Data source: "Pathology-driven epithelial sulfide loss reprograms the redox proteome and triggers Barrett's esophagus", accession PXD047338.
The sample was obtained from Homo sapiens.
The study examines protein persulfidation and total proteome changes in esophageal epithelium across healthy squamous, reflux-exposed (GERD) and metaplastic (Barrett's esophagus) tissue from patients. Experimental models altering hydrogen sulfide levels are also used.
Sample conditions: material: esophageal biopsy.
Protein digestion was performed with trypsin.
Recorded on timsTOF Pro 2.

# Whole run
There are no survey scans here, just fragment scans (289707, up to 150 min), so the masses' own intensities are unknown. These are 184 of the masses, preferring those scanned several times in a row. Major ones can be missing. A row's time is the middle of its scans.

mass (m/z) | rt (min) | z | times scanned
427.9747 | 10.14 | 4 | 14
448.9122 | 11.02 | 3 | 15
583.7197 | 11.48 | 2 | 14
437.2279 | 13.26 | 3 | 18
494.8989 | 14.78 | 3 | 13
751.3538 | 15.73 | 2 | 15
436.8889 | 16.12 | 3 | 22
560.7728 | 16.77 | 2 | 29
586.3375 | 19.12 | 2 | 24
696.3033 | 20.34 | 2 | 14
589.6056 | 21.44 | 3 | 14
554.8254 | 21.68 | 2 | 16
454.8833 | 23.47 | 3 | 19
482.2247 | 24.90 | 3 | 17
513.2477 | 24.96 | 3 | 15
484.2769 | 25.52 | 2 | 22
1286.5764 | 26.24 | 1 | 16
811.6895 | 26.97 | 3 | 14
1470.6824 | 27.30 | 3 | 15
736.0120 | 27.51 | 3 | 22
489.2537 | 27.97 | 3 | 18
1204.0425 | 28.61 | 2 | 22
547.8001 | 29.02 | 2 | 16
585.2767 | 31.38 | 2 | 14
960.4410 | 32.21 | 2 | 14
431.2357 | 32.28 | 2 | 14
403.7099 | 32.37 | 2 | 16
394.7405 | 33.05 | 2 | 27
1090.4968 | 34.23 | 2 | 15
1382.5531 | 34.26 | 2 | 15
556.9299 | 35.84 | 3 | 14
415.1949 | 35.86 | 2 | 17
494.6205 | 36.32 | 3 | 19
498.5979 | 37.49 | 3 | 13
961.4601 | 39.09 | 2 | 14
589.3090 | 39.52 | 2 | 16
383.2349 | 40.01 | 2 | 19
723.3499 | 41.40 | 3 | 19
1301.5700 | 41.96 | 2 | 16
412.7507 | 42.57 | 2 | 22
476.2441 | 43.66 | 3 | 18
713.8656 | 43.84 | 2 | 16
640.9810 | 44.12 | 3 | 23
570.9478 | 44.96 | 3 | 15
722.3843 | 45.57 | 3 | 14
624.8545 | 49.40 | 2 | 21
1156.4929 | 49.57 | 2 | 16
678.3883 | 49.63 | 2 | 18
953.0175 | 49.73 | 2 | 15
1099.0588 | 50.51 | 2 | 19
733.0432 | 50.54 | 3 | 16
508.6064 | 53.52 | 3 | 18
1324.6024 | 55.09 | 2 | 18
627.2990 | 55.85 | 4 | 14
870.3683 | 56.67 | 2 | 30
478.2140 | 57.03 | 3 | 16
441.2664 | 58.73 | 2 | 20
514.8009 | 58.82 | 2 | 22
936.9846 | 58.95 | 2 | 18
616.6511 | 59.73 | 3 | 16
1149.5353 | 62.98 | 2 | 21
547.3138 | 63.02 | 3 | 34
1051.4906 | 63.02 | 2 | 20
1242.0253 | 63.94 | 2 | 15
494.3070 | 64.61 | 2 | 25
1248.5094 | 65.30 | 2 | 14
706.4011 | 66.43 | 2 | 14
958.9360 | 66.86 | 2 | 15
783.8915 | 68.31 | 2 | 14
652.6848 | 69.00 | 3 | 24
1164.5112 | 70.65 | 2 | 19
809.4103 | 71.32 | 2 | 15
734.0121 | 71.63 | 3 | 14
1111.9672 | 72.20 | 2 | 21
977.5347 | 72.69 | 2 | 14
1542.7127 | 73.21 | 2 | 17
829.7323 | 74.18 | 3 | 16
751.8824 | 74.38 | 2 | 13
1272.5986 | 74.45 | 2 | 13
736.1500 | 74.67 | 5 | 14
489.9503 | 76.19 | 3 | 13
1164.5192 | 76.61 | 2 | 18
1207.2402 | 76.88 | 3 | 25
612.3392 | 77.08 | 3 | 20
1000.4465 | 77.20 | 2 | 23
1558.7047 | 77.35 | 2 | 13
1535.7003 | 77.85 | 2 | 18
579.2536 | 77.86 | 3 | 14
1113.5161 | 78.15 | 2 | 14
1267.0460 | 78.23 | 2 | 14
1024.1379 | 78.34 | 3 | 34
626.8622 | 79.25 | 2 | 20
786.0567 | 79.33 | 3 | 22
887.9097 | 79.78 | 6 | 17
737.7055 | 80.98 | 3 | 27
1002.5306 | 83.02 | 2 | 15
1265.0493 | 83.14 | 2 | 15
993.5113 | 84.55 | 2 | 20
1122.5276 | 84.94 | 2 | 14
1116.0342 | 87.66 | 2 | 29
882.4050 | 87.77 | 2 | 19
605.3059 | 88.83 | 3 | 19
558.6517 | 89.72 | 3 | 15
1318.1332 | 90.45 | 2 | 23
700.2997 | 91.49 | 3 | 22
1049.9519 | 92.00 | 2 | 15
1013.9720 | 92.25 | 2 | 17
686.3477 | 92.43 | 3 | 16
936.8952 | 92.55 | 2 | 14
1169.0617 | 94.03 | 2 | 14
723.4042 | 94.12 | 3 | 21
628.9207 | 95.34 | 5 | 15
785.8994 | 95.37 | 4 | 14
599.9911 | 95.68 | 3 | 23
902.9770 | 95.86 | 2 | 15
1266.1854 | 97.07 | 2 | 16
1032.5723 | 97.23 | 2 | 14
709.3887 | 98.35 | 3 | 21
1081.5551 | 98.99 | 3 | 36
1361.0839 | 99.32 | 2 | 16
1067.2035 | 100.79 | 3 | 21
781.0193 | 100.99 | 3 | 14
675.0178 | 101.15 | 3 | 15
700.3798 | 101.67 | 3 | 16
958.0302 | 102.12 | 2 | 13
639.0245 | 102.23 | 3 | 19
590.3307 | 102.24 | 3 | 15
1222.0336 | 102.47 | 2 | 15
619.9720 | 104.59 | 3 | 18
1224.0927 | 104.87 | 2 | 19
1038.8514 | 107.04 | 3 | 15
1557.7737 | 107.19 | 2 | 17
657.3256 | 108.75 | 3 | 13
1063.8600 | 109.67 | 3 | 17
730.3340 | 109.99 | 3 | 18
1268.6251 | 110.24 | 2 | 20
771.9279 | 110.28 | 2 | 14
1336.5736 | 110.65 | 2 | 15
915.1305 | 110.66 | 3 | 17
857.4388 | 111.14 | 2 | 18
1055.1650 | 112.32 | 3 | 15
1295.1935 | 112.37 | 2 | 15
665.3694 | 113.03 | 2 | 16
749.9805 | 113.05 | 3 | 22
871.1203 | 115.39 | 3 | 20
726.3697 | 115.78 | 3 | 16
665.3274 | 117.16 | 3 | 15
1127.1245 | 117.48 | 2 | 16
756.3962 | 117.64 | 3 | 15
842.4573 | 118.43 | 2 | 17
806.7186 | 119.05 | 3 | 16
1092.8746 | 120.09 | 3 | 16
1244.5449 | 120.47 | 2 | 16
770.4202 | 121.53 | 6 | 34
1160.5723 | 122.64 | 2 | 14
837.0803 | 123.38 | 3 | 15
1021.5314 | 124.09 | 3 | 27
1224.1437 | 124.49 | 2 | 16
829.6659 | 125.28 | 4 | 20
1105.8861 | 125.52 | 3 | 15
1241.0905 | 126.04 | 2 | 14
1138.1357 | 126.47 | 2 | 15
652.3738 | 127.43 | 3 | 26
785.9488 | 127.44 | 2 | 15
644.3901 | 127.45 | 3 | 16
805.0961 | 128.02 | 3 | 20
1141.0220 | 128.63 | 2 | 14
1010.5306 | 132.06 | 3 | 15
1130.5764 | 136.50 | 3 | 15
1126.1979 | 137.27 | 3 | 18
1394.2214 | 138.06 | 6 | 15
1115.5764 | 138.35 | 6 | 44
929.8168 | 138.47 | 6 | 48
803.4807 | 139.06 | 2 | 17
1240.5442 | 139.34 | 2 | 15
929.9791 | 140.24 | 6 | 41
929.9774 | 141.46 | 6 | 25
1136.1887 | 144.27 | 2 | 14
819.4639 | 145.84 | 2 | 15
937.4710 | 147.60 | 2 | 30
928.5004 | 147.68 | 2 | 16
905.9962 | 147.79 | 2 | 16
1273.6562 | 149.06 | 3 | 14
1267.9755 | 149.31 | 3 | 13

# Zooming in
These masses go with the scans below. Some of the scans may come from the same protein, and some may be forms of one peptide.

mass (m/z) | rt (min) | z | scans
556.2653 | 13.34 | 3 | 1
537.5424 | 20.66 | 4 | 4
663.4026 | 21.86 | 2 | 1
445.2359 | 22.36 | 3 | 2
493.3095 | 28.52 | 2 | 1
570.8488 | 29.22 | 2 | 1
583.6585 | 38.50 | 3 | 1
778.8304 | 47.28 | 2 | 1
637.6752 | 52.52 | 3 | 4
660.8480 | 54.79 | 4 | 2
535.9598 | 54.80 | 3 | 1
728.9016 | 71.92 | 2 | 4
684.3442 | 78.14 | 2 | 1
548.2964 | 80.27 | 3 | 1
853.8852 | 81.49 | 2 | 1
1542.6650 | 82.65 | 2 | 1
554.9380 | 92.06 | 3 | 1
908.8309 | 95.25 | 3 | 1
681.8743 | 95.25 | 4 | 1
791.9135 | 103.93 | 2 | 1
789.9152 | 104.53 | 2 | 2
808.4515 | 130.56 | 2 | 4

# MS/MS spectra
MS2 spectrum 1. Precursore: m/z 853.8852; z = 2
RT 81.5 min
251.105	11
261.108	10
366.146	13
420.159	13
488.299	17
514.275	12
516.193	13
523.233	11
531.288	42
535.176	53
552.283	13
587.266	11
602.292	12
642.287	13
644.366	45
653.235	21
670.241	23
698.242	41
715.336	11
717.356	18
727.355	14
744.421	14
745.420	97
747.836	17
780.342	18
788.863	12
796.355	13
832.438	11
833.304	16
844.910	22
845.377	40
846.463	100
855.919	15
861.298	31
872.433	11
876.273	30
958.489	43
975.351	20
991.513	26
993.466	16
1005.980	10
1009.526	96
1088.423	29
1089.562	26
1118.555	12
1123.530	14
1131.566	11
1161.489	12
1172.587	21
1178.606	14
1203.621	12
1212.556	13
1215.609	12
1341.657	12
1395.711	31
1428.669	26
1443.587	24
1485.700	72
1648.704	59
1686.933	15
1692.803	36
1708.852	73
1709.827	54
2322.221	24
Rank 1: not identified

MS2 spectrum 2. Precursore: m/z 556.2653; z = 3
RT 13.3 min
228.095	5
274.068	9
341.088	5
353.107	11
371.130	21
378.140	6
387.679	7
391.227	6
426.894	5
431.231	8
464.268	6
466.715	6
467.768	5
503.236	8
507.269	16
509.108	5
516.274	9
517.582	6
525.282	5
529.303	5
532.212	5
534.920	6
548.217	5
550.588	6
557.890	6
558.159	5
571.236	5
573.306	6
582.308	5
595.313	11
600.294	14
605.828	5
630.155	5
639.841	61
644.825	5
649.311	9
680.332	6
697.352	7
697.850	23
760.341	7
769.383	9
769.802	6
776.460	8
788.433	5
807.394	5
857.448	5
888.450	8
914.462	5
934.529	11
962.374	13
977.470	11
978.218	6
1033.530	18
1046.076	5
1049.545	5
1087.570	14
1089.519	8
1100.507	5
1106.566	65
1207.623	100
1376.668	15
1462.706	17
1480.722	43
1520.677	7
Rank 1: EGSDATGDGTKEKPFK
Est. probability: 99%
From: Asparagine--tRNA ligase, cytoplasmic (NARS1, O43776)
Peak identities:
391.227	y3
467.768	y8^2
516.274	y9-18^2
525.282	y9^2
550.588	parent-17^3
595.313	y11-18^2
639.841	y12^2
697.352	y13^2
769.383	y15^2
776.460	y6
934.529	y8
1049.545	y9
1106.566	y10
1207.623	y11
1376.668	y13-17
1462.706	y14-18
1480.722	y14
1520.677	b15

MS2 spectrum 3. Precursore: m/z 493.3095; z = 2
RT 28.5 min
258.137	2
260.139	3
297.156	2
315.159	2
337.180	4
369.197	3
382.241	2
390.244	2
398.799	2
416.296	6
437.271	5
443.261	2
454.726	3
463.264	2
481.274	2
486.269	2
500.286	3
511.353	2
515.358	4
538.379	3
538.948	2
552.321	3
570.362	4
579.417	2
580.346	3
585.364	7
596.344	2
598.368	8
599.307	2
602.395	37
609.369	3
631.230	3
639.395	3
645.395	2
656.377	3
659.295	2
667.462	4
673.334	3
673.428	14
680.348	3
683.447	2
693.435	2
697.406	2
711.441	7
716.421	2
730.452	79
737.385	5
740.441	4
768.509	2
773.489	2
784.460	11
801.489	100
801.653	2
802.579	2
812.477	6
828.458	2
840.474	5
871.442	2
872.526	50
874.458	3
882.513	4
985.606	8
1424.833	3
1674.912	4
Rank 1: LAAGASVLKR
Est. probability: 99%
From: SH3 domain-binding protein 1 (SH3BP1, Q9Y3L3) (or a close relative)
Peak identities:
416.296	y3
515.358	y4
585.364	y5-17
602.395	y5
673.428	y6
730.452	y7
784.460	y8-17
801.489	y8
872.526	y9
985.606	parent

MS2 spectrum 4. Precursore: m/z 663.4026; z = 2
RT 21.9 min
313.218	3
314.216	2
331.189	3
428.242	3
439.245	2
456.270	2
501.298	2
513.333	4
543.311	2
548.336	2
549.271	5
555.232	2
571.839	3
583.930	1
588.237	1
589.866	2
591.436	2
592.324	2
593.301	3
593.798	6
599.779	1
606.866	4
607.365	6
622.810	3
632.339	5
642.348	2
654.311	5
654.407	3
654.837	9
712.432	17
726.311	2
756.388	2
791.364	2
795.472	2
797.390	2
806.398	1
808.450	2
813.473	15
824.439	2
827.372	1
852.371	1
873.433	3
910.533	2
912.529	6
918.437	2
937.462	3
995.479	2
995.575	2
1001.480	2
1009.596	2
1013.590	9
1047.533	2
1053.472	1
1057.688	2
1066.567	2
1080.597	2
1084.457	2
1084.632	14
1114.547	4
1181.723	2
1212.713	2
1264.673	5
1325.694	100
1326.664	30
Rank 1: LKATVTPSPVKGK
Est. probability: 90%
From: Nuclear ubiquitous casein and cyclin-dependent kinase substrate 1 (NUCKS1, Q9H1E3)
Peak identities:
313.218	b3
314.216	y3-18
513.333	b5
606.866	y12^2
654.407	parent-18^2
712.432	y7
795.472	y8-18
813.473	y8
912.529	y9
995.575	y10-18
1013.590	y10
1084.632	y11
1212.713	y12

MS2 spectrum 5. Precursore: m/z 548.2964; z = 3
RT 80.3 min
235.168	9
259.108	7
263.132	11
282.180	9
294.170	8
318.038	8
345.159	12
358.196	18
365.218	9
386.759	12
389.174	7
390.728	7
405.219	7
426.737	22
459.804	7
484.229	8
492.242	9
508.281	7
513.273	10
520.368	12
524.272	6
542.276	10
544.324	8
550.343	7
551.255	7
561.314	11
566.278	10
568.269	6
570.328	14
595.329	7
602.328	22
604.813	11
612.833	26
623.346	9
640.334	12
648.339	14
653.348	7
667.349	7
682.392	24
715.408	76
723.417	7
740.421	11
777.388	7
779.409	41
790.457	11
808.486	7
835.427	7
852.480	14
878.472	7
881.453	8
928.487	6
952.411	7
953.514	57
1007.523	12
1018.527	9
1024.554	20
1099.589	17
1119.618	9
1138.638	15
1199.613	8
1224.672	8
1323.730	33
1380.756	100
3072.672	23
Rank 1: VYGVSLATHLQELGR
Est. probability: 99%
From: SH3 domain-binding protein 1 (SH3BP1, Q9Y3L3) (or a close relative)
Peak identities:
426.737	y7^2
602.328	y5
612.833	y11^2
715.408	y6
835.427	y7-17
852.480	y7
928.487	b9
953.514	y8
1007.523	y9-17
1024.554	y9
1119.618	y10-18
1224.672	y11
1323.730	y12
1380.756	y13

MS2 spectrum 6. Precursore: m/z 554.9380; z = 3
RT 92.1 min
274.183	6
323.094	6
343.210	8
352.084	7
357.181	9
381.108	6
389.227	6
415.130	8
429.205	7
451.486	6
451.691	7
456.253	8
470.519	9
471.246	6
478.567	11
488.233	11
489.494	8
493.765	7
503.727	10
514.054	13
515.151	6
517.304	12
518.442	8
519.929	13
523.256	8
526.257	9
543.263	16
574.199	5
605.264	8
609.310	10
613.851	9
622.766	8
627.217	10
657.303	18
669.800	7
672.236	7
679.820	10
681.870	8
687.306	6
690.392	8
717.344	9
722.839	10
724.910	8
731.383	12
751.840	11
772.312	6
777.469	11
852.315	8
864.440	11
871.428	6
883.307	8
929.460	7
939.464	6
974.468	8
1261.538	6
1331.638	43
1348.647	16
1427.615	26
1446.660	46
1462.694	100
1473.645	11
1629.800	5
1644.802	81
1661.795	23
Rank 1: none found

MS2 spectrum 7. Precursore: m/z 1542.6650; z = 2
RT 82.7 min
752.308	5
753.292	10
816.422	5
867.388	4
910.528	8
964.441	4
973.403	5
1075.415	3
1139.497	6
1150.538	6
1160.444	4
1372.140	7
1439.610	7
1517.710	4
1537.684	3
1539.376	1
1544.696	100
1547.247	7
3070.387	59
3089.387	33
Rank 1: DESNEIEMTIPGLDWGM(+15.99)EEVM(+15.99)QKDQK
Est. probability: 30%
Not ruled out: DESNEIEM(+15.99)TIPGLDWGMEEVM(+15.99)QKDQK [25%]
From: pre-mRNA 3' end processing protein WDR33 (WDR33, Q9C0J8), if the peptide is right
Peak identities, assuming the first:
1150.538	y9
1544.696	b14

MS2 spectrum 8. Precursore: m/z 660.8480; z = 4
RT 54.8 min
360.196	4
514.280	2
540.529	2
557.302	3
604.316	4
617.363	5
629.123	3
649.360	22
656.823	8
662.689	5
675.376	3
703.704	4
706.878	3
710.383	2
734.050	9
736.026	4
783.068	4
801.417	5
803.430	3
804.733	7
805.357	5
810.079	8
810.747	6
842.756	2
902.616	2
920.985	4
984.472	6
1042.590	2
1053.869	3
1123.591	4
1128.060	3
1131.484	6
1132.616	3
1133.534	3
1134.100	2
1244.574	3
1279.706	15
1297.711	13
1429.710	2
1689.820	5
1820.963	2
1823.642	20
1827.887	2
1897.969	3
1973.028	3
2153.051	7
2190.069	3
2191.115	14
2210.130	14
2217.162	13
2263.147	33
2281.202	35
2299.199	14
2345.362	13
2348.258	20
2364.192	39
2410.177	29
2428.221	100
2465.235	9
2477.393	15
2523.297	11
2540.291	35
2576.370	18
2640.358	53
Rank 1: VLM(+15.99)ATNRPDTLDPALM(+15.99)RPGRLDR
Est. probability: 90%
From: 26S proteasome regulatory subunit 7 (PSMC2, P35998)
Peak identities:
360.196	b3
514.280	int LM(+15.99)RP
617.363	y11-64^2
649.360	y11^2
703.704	y18^3
706.878	y12^2
810.079	y21^3
1279.706	y11-18
1297.711	y11
1820.963	y16-18
2210.130	y19
2263.147	y20-18
2281.202	y20
2410.177	y21-18
2428.221	y21
2523.297	y22-18
2640.358	parent

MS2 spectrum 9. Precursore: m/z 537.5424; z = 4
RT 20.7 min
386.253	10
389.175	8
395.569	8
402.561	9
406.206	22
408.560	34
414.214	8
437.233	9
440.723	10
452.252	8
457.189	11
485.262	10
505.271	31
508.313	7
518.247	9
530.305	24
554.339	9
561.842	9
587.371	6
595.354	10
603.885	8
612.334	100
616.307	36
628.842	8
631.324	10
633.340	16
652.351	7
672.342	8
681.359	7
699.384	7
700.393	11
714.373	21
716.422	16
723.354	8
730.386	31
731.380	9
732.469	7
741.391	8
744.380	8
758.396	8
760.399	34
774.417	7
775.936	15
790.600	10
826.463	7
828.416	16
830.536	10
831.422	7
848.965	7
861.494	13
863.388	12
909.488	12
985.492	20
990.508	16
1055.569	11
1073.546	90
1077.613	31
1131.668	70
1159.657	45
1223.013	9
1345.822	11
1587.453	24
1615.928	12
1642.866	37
Rank 1: TKRPAPARPTM(+15.99)PPPQVSGSR
Est. probability: 90%
From: SH3 domain-binding protein 1 (SH3BP1, Q9Y3L3)
Peak identities:
386.253	b3
389.175	y4-17
406.206	y4
408.560	b11^3
414.214	y8^2
505.271	y5
530.305	b10-17^2
554.339	b5
612.334	b11^2
616.307	y6-17
633.340	y6
652.351	b12-17^2
700.393	b13-18^2
730.386	y7
861.494	b8-17
1642.866	b15

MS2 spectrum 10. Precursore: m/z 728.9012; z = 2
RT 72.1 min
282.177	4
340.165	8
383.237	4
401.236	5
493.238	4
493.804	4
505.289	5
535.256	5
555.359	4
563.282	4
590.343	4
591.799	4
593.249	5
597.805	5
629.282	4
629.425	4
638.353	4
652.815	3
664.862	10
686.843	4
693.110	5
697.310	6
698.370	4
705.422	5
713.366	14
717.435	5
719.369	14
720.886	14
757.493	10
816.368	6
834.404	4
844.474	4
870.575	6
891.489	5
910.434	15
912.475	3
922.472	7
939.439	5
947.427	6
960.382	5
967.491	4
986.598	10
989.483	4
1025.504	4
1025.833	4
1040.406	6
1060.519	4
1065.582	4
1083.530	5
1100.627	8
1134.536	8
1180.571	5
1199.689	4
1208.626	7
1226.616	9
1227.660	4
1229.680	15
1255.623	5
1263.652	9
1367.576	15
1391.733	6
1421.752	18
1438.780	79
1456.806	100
Rank 1: QVEDDIQQLLKK
Est. probability: 90%
From: 26S proteasome regulatory subunit 7 (PSMC2, P35998)
Peak identities:
629.425	y5
664.862	y11^2
757.493	y6
870.575	y7
1100.627	y9
1229.680	y10

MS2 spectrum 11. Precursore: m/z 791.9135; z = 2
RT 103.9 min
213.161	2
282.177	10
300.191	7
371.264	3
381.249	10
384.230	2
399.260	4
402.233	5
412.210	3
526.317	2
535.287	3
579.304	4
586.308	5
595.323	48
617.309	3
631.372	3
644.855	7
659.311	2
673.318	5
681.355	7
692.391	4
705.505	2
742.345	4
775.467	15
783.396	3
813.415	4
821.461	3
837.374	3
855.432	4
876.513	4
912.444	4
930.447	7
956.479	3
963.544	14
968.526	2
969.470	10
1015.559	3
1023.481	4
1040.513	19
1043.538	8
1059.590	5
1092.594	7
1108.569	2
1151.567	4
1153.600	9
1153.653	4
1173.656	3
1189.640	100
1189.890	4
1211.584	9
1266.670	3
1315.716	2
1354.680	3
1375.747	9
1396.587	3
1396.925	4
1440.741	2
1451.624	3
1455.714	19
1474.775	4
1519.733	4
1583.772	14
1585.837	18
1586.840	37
Rank 1: no peptide assigned

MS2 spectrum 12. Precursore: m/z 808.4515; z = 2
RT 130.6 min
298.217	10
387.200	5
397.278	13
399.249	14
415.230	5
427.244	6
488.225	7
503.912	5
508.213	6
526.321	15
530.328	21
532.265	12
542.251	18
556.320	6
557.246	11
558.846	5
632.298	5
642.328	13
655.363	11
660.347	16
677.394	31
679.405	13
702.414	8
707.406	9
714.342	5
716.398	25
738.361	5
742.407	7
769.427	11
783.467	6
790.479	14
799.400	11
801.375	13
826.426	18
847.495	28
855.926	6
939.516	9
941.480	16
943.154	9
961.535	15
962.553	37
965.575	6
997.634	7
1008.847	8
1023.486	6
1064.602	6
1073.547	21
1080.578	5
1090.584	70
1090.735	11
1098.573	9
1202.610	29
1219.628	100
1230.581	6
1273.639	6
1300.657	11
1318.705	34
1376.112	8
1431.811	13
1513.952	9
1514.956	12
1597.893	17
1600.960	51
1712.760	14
Rank 1: LALVEENGIFELLR
Est. probability: 99%
From: Plakophilin-3 (PKP3, Q9Y446)
Peak identities:
397.278	b4
526.321	b5
530.328	y4
655.363	b6
677.394	y5
716.398	y12^2
790.479	y6
826.426	b8
847.495	y7
939.516	b9
961.535	y8
1073.547	y9-17
1090.584	y9
1202.610	y10-17
1219.628	y10
1318.705	y11

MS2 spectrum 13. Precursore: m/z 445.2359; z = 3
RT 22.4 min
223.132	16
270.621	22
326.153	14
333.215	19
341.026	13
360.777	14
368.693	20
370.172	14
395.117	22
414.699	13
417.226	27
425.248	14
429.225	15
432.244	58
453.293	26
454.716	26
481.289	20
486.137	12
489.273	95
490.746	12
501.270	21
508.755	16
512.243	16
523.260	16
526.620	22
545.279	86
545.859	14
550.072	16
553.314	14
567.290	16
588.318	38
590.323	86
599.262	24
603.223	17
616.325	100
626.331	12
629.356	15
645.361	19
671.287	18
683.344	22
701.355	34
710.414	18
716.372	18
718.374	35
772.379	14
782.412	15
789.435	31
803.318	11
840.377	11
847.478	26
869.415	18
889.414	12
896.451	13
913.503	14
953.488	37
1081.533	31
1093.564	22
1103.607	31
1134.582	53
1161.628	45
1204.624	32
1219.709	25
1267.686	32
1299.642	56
Rank 1: M(+15.99)RQLAQTGSLGR
Est. probability: 90%
From: SH3 domain-binding protein 1 (SH3BP1, Q9Y3L3)
Peak identities:
414.699	b7-17^2
489.273	y5
545.279	b4
590.323	y6
616.325	b5
701.355	y7-17
718.374	y7
772.379	y8-17
789.435	y8

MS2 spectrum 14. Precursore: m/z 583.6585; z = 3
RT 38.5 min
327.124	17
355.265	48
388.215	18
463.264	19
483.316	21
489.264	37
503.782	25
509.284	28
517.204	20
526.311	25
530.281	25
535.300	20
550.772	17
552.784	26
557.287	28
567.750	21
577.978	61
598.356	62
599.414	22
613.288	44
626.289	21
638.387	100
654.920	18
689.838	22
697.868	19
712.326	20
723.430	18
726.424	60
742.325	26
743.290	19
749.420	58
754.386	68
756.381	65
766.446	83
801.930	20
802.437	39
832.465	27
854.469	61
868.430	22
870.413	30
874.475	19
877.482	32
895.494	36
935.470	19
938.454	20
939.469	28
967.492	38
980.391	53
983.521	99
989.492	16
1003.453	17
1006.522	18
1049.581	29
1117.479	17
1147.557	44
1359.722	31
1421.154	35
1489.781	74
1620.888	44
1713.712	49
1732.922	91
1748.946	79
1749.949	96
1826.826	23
Rank 1: KLIQDQQEQIQHLK
Est. probability: 99%
From: DNA repair protein RAD50 (RAD50, Q92878)
Peak identities:
355.265	b3
577.978	parent-17^3
598.356	b5
638.387	y5
697.868	y11^2
726.424	b6
749.420	y6-17
754.386	y12^2
766.446	y6
801.930	b13^2
802.437	y13-17^2
854.469	b7
877.482	y7-18
895.494	y7
983.521	b8
1006.522	y8-17
1489.781	b12
1620.888	y13

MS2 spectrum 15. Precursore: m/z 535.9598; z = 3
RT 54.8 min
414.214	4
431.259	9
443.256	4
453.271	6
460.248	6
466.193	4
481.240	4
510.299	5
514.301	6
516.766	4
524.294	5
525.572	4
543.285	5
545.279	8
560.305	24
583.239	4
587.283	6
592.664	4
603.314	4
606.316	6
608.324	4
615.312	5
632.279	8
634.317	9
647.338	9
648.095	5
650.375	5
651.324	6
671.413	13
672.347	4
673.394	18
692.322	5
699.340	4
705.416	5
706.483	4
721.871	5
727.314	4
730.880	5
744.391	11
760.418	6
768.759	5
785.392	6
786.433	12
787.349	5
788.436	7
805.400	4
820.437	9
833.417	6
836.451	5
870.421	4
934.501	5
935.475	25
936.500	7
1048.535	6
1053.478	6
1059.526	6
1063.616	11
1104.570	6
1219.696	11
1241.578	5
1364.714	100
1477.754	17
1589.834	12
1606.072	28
Rank 1: KIATEKDFLEAVNK
Est. probability: 99%
From: 26S proteasome regulatory subunit 7 (PSMC2, P35998)
Peak identities:
431.259	y4
543.285	y5-17
560.305	y5
615.312	b11-17^2
647.338	y11^2
671.413	b6
673.394	y6
721.871	b13-17^2
730.880	y13-17^2
786.433	b7
935.475	y8
1364.714	y12

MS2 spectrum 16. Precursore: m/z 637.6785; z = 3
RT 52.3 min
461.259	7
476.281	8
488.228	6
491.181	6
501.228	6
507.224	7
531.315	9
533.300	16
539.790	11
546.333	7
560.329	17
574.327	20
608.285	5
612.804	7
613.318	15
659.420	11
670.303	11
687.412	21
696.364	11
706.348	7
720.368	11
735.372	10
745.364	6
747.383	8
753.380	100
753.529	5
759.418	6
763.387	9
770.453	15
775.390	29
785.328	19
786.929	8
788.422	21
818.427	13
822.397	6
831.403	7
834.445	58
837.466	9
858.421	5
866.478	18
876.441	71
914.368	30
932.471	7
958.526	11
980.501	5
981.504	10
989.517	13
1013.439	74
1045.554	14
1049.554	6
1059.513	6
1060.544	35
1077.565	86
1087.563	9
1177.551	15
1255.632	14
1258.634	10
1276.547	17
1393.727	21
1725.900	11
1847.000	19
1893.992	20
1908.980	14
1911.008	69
Rank 1: FKGQILM(+15.99)PNIGYGSNKK
Est. probability: 99%
From: Large ribosomal subunit protein eL32 (RPL32, P62910)
Peak identities:
461.259	b4
476.281	y4
533.300	y5
574.327	b5
612.804	y11^2
659.420	a6
687.412	b6
696.364	y6
735.372	y7-18
753.380	y7
770.453	b7-64
818.427	y15^2
834.445	b7
866.478	y8
980.501	y9
1045.554	b9
1060.544	y10-17
1077.565	y10
1911.008	parent

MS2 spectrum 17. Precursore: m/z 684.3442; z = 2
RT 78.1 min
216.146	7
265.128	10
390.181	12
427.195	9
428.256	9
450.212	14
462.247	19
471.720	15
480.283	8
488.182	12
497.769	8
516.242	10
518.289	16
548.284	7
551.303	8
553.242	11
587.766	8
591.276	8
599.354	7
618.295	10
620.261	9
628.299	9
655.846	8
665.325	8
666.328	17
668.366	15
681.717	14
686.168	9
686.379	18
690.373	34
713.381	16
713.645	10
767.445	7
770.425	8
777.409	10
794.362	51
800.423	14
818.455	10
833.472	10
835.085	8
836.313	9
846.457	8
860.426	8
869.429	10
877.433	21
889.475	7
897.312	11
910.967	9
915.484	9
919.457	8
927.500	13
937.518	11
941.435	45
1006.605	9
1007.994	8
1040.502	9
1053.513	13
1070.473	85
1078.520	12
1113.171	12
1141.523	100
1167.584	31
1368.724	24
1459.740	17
Rank 1: ILAEFEM(+15.99)TLER
Est. probability: 99%
From: SH3 domain-binding protein 1 (SH3BP1, Q9Y3L3) (or a close relative)
Peak identities:
518.289	y4
665.325	y5
794.362	y6
877.433	y7-64
941.435	y7
1070.473	y8
1141.523	y9

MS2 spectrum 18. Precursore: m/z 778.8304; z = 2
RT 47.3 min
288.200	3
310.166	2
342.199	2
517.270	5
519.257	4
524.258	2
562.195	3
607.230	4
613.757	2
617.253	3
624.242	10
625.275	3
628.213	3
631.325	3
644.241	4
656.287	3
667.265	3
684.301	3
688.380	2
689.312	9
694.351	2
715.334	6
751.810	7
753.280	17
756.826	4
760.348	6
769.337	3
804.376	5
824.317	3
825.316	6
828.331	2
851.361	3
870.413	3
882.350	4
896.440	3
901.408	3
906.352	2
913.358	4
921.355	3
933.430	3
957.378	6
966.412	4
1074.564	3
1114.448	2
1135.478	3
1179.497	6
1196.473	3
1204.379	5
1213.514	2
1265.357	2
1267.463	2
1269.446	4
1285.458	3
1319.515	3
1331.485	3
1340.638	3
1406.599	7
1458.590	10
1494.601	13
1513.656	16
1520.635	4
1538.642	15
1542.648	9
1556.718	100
Rank 1: LLDEEEATDNDLR and an aluminium ion in place of three protons (+23.958 Da), position not fixed by the fragments
Est. probability: 90%
From: Programmed cell death 6-interacting protein (PDCD6IP, Q8WUM4)
Peak identities:
288.200	y2
342.199	b3
517.270	y4
624.242	b5
715.334	y6-18
753.280	b6
804.376	y7
824.317	b7
1269.446	b11

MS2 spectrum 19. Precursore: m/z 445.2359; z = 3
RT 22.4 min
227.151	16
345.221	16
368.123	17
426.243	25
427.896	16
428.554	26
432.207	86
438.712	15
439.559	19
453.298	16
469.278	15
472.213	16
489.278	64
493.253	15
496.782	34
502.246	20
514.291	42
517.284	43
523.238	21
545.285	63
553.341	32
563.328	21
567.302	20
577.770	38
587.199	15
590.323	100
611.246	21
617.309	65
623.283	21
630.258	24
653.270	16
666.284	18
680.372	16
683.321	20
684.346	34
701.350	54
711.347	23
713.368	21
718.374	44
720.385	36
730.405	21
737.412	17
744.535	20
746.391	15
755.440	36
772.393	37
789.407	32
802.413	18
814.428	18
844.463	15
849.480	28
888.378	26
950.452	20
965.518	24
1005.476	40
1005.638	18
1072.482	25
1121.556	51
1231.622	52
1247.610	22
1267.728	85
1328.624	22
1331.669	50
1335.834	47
Same precursor as scan 13 and at about the same time. Shared peaks include that scan's b4, y5, y6 and y7.
Rank 1: M(+15.99)RQLAQTGSLGR
Est. probability: 99%
From: SH3 domain-binding protein 1 (SH3BP1, Q9Y3L3)
Peak identities:
345.221	y3
432.207	b3
439.559	parent-17^3
489.278	y5
545.285	b4
590.323	y6
701.350	y7-17
718.374	y7
772.393	y8-17
789.407	y8

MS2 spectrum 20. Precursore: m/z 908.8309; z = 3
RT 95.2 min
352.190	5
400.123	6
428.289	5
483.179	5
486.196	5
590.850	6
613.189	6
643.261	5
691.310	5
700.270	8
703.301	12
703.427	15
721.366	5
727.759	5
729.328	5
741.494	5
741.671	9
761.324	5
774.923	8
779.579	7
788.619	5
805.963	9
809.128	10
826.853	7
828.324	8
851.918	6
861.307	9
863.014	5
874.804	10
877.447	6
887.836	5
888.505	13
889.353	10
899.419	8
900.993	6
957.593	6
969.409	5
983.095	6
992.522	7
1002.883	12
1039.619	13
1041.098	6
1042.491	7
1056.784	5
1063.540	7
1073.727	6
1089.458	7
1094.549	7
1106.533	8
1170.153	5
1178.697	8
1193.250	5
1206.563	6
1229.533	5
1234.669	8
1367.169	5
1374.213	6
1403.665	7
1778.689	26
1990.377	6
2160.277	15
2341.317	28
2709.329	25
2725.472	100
Rank 1: NAAENM(+15.99)LEILGFKVPQAQPTKPALK
Est. probability: 90%
From: Double-stranded RNA-binding protein Staufen homolog 1 (STAU1, O95793)
Peak identities:
428.289	y4
483.179	b5-17
703.427	y13^2
877.447	b16-18^2
983.095	y18^2
1039.619	y19^2
1170.153	y21^2
1178.697	y11
1234.669	y22^2

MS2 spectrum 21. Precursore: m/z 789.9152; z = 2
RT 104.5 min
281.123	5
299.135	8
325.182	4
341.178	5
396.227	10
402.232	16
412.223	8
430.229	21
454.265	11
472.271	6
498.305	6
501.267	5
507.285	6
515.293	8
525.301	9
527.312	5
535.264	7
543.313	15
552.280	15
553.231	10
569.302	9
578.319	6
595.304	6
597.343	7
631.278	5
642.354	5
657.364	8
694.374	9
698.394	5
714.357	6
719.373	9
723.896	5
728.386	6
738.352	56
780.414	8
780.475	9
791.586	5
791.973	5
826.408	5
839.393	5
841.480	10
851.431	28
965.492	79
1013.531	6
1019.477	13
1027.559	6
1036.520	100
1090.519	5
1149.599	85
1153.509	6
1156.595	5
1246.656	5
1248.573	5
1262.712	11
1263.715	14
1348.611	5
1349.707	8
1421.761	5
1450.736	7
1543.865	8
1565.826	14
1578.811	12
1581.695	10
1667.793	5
Rank 1: AASSLLANLWQYNK
Est. probability: 99%
From: Plakophilin-3 (PKP3, Q9Y446)
Peak identities:
299.135	b4-18
402.232	a5
412.223	b5-18
430.229	b5
525.301	b6-18
543.313	b6
552.280	y4
728.386	b8
738.352	y5
841.480	b9
851.431	y6
965.492	y7
1019.477	y8-17
1027.559	b10
1036.520	y8
1149.599	y9
1262.712	y10
1263.715	y10 M+1
1349.707	y11

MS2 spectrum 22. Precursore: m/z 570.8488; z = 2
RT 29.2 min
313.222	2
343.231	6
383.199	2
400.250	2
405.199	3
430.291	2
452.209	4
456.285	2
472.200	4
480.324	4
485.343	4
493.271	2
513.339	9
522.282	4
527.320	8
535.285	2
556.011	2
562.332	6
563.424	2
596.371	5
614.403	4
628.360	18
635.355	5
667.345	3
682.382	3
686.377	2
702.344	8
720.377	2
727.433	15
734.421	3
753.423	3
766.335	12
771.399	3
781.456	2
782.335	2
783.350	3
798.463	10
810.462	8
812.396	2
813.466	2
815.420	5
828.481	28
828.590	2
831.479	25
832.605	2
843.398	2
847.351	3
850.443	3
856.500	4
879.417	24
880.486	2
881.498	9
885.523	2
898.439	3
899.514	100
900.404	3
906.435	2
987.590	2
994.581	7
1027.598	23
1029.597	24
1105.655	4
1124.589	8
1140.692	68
Relative to scan 4, this peptide measures about 185.11 Da lighter. Shared peaks include scan 4's b3 and b5. Moved by the same mass: that scan's y7 to 527.320 (y5 here), y8 to 628.360 (y6 here), y9 to 727.433 (y7 here), y10 to 828.481 (y8 here), y11 to 899.514 (y9 here).
Rank 1: LKATVTPSPVK
Est. probability: 99%
From: Nuclear ubiquitous casein and cyclin-dependent kinase substrate 1 (NUCKS1, Q9H1E3)
Peak identities:
313.222	b3
343.231	y3
400.250	int KATV
485.343	a5
513.339	b5
527.320	y5
562.332	parent-17^2
596.371	b6-18
628.360	y6
727.433	y7
781.456	b8-17
798.463	b8
810.462	y8-18
828.481	y8
881.498	y9-18
899.514	y9
994.581	b10
1027.598	y10
1140.692	parent
Likely also present: IPTPVIHTKH (2+, m/z 571.83): y5 635.355, y6 734.421, y7 831.479, b9 987.590

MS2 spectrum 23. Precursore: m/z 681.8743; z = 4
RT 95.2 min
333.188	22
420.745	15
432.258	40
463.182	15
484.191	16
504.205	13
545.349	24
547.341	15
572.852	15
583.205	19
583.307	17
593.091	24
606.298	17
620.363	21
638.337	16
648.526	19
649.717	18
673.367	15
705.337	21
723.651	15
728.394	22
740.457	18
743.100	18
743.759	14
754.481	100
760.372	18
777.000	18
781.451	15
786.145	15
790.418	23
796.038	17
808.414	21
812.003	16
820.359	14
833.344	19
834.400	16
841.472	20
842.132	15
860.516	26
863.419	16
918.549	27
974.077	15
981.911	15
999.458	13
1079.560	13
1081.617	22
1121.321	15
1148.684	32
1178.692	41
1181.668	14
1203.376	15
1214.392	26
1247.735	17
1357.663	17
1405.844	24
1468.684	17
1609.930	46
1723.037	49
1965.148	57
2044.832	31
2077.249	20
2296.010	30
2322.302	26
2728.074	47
Rank 1: NAAENM(+15.99)LEILGFKVPQAQPTKPALK
Est. probability: 90%
From: Double-stranded RNA-binding protein Staufen homolog 1 (STAU1, O95793)
Peak identities:
333.188	int GFK
432.258	int GFKV
754.481	y7
918.549	y17^2
974.077	y18-18^2
1081.617	y10
1178.692	y11
1405.844	y13
1609.930	y15
1723.037	y16
1965.148	y18
2322.302	y21-17

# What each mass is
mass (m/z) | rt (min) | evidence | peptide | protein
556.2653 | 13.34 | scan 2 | EGSDATGDGTKEKPFK | NARS1
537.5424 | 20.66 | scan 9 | TKRPAPARPTM(+15.99)PPPQVSGSR | SH3BP1
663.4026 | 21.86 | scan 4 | LKATVTPSPVKGK | NUCKS1
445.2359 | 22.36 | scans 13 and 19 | M(+15.99)RQLAQTGSLGR | SH3BP1
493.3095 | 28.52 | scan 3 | LAAGASVLKR | SH3BP1 (or a close relative)
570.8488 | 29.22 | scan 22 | LKATVTPSPVK | NUCKS1
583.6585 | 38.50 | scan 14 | KLIQDQQEQIQHLK | RAD50
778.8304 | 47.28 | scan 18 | LLDEEEATDNDLR and an aluminium ion in place of three protons (+23.958 Da), position not fixed by the fragments | PDCD6IP
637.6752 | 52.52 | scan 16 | FKGQILM(+15.99)PNIGYGSNKK | RPL32
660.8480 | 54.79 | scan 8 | VLM(+15.99)ATNRPDTLDPALM(+15.99)RPGRLDR | PSMC2
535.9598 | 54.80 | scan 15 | KIATEKDFLEAVNK | PSMC2
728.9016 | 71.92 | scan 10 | QVEDDIQQLLKK | PSMC2
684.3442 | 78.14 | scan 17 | ILAEFEM(+15.99)TLER | SH3BP1 (or a close relative)
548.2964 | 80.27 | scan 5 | VYGVSLATHLQELGR | SH3BP1 (or a close relative)
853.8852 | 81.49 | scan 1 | unknown | -
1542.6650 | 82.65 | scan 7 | DESNEIEMTIPGLDWGM(+15.99)EEVM(+15.99)QKDQK (only a guess) | WDR33, if the peptide is right
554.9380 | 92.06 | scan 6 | unknown | -
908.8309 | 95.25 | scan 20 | NAAENM(+15.99)LEILGFKVPQAQPTKPALK | STAU1
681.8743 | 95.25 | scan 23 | NAAENM(+15.99)LEILGFKVPQAQPTKPALK | STAU1
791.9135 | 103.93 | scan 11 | unknown | -
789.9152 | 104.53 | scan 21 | AASSLLANLWQYNK | PKP3
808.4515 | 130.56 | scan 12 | LALVEENGIFELLR | PKP3

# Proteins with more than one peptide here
- Scans 3, 5, 9, 13, 17 and 19: 5 peptides of SH3 domain-binding protein 1 (SH3BP1, Q9Y3L3). These scans cover residues 9-20, 111-121, 273-287, 313-322 and 565-584 of its 701 residues. 3 of the peptides could also come from a close relative.
- Scans 4 and 22: 2 peptides of Nuclear ubiquitous casein and cyclin-dependent kinase substrate 1 (NUCKS1, Q9H1E3). These scans cover residues 174-186 of its 243 residues.
- Scans 8, 10 and 15: 3 peptides of 26S proteasome regulatory subunit 7 (PSMC2, P35998). These scans cover residues 47-58, 317-339 and 402-415 of its 433 residues.
- Scans 12 and 21: 2 peptides of Plakophilin-3 (PKP3, Q9Y446). These scans cover residues 397-410 and 766-779 of its 797 residues.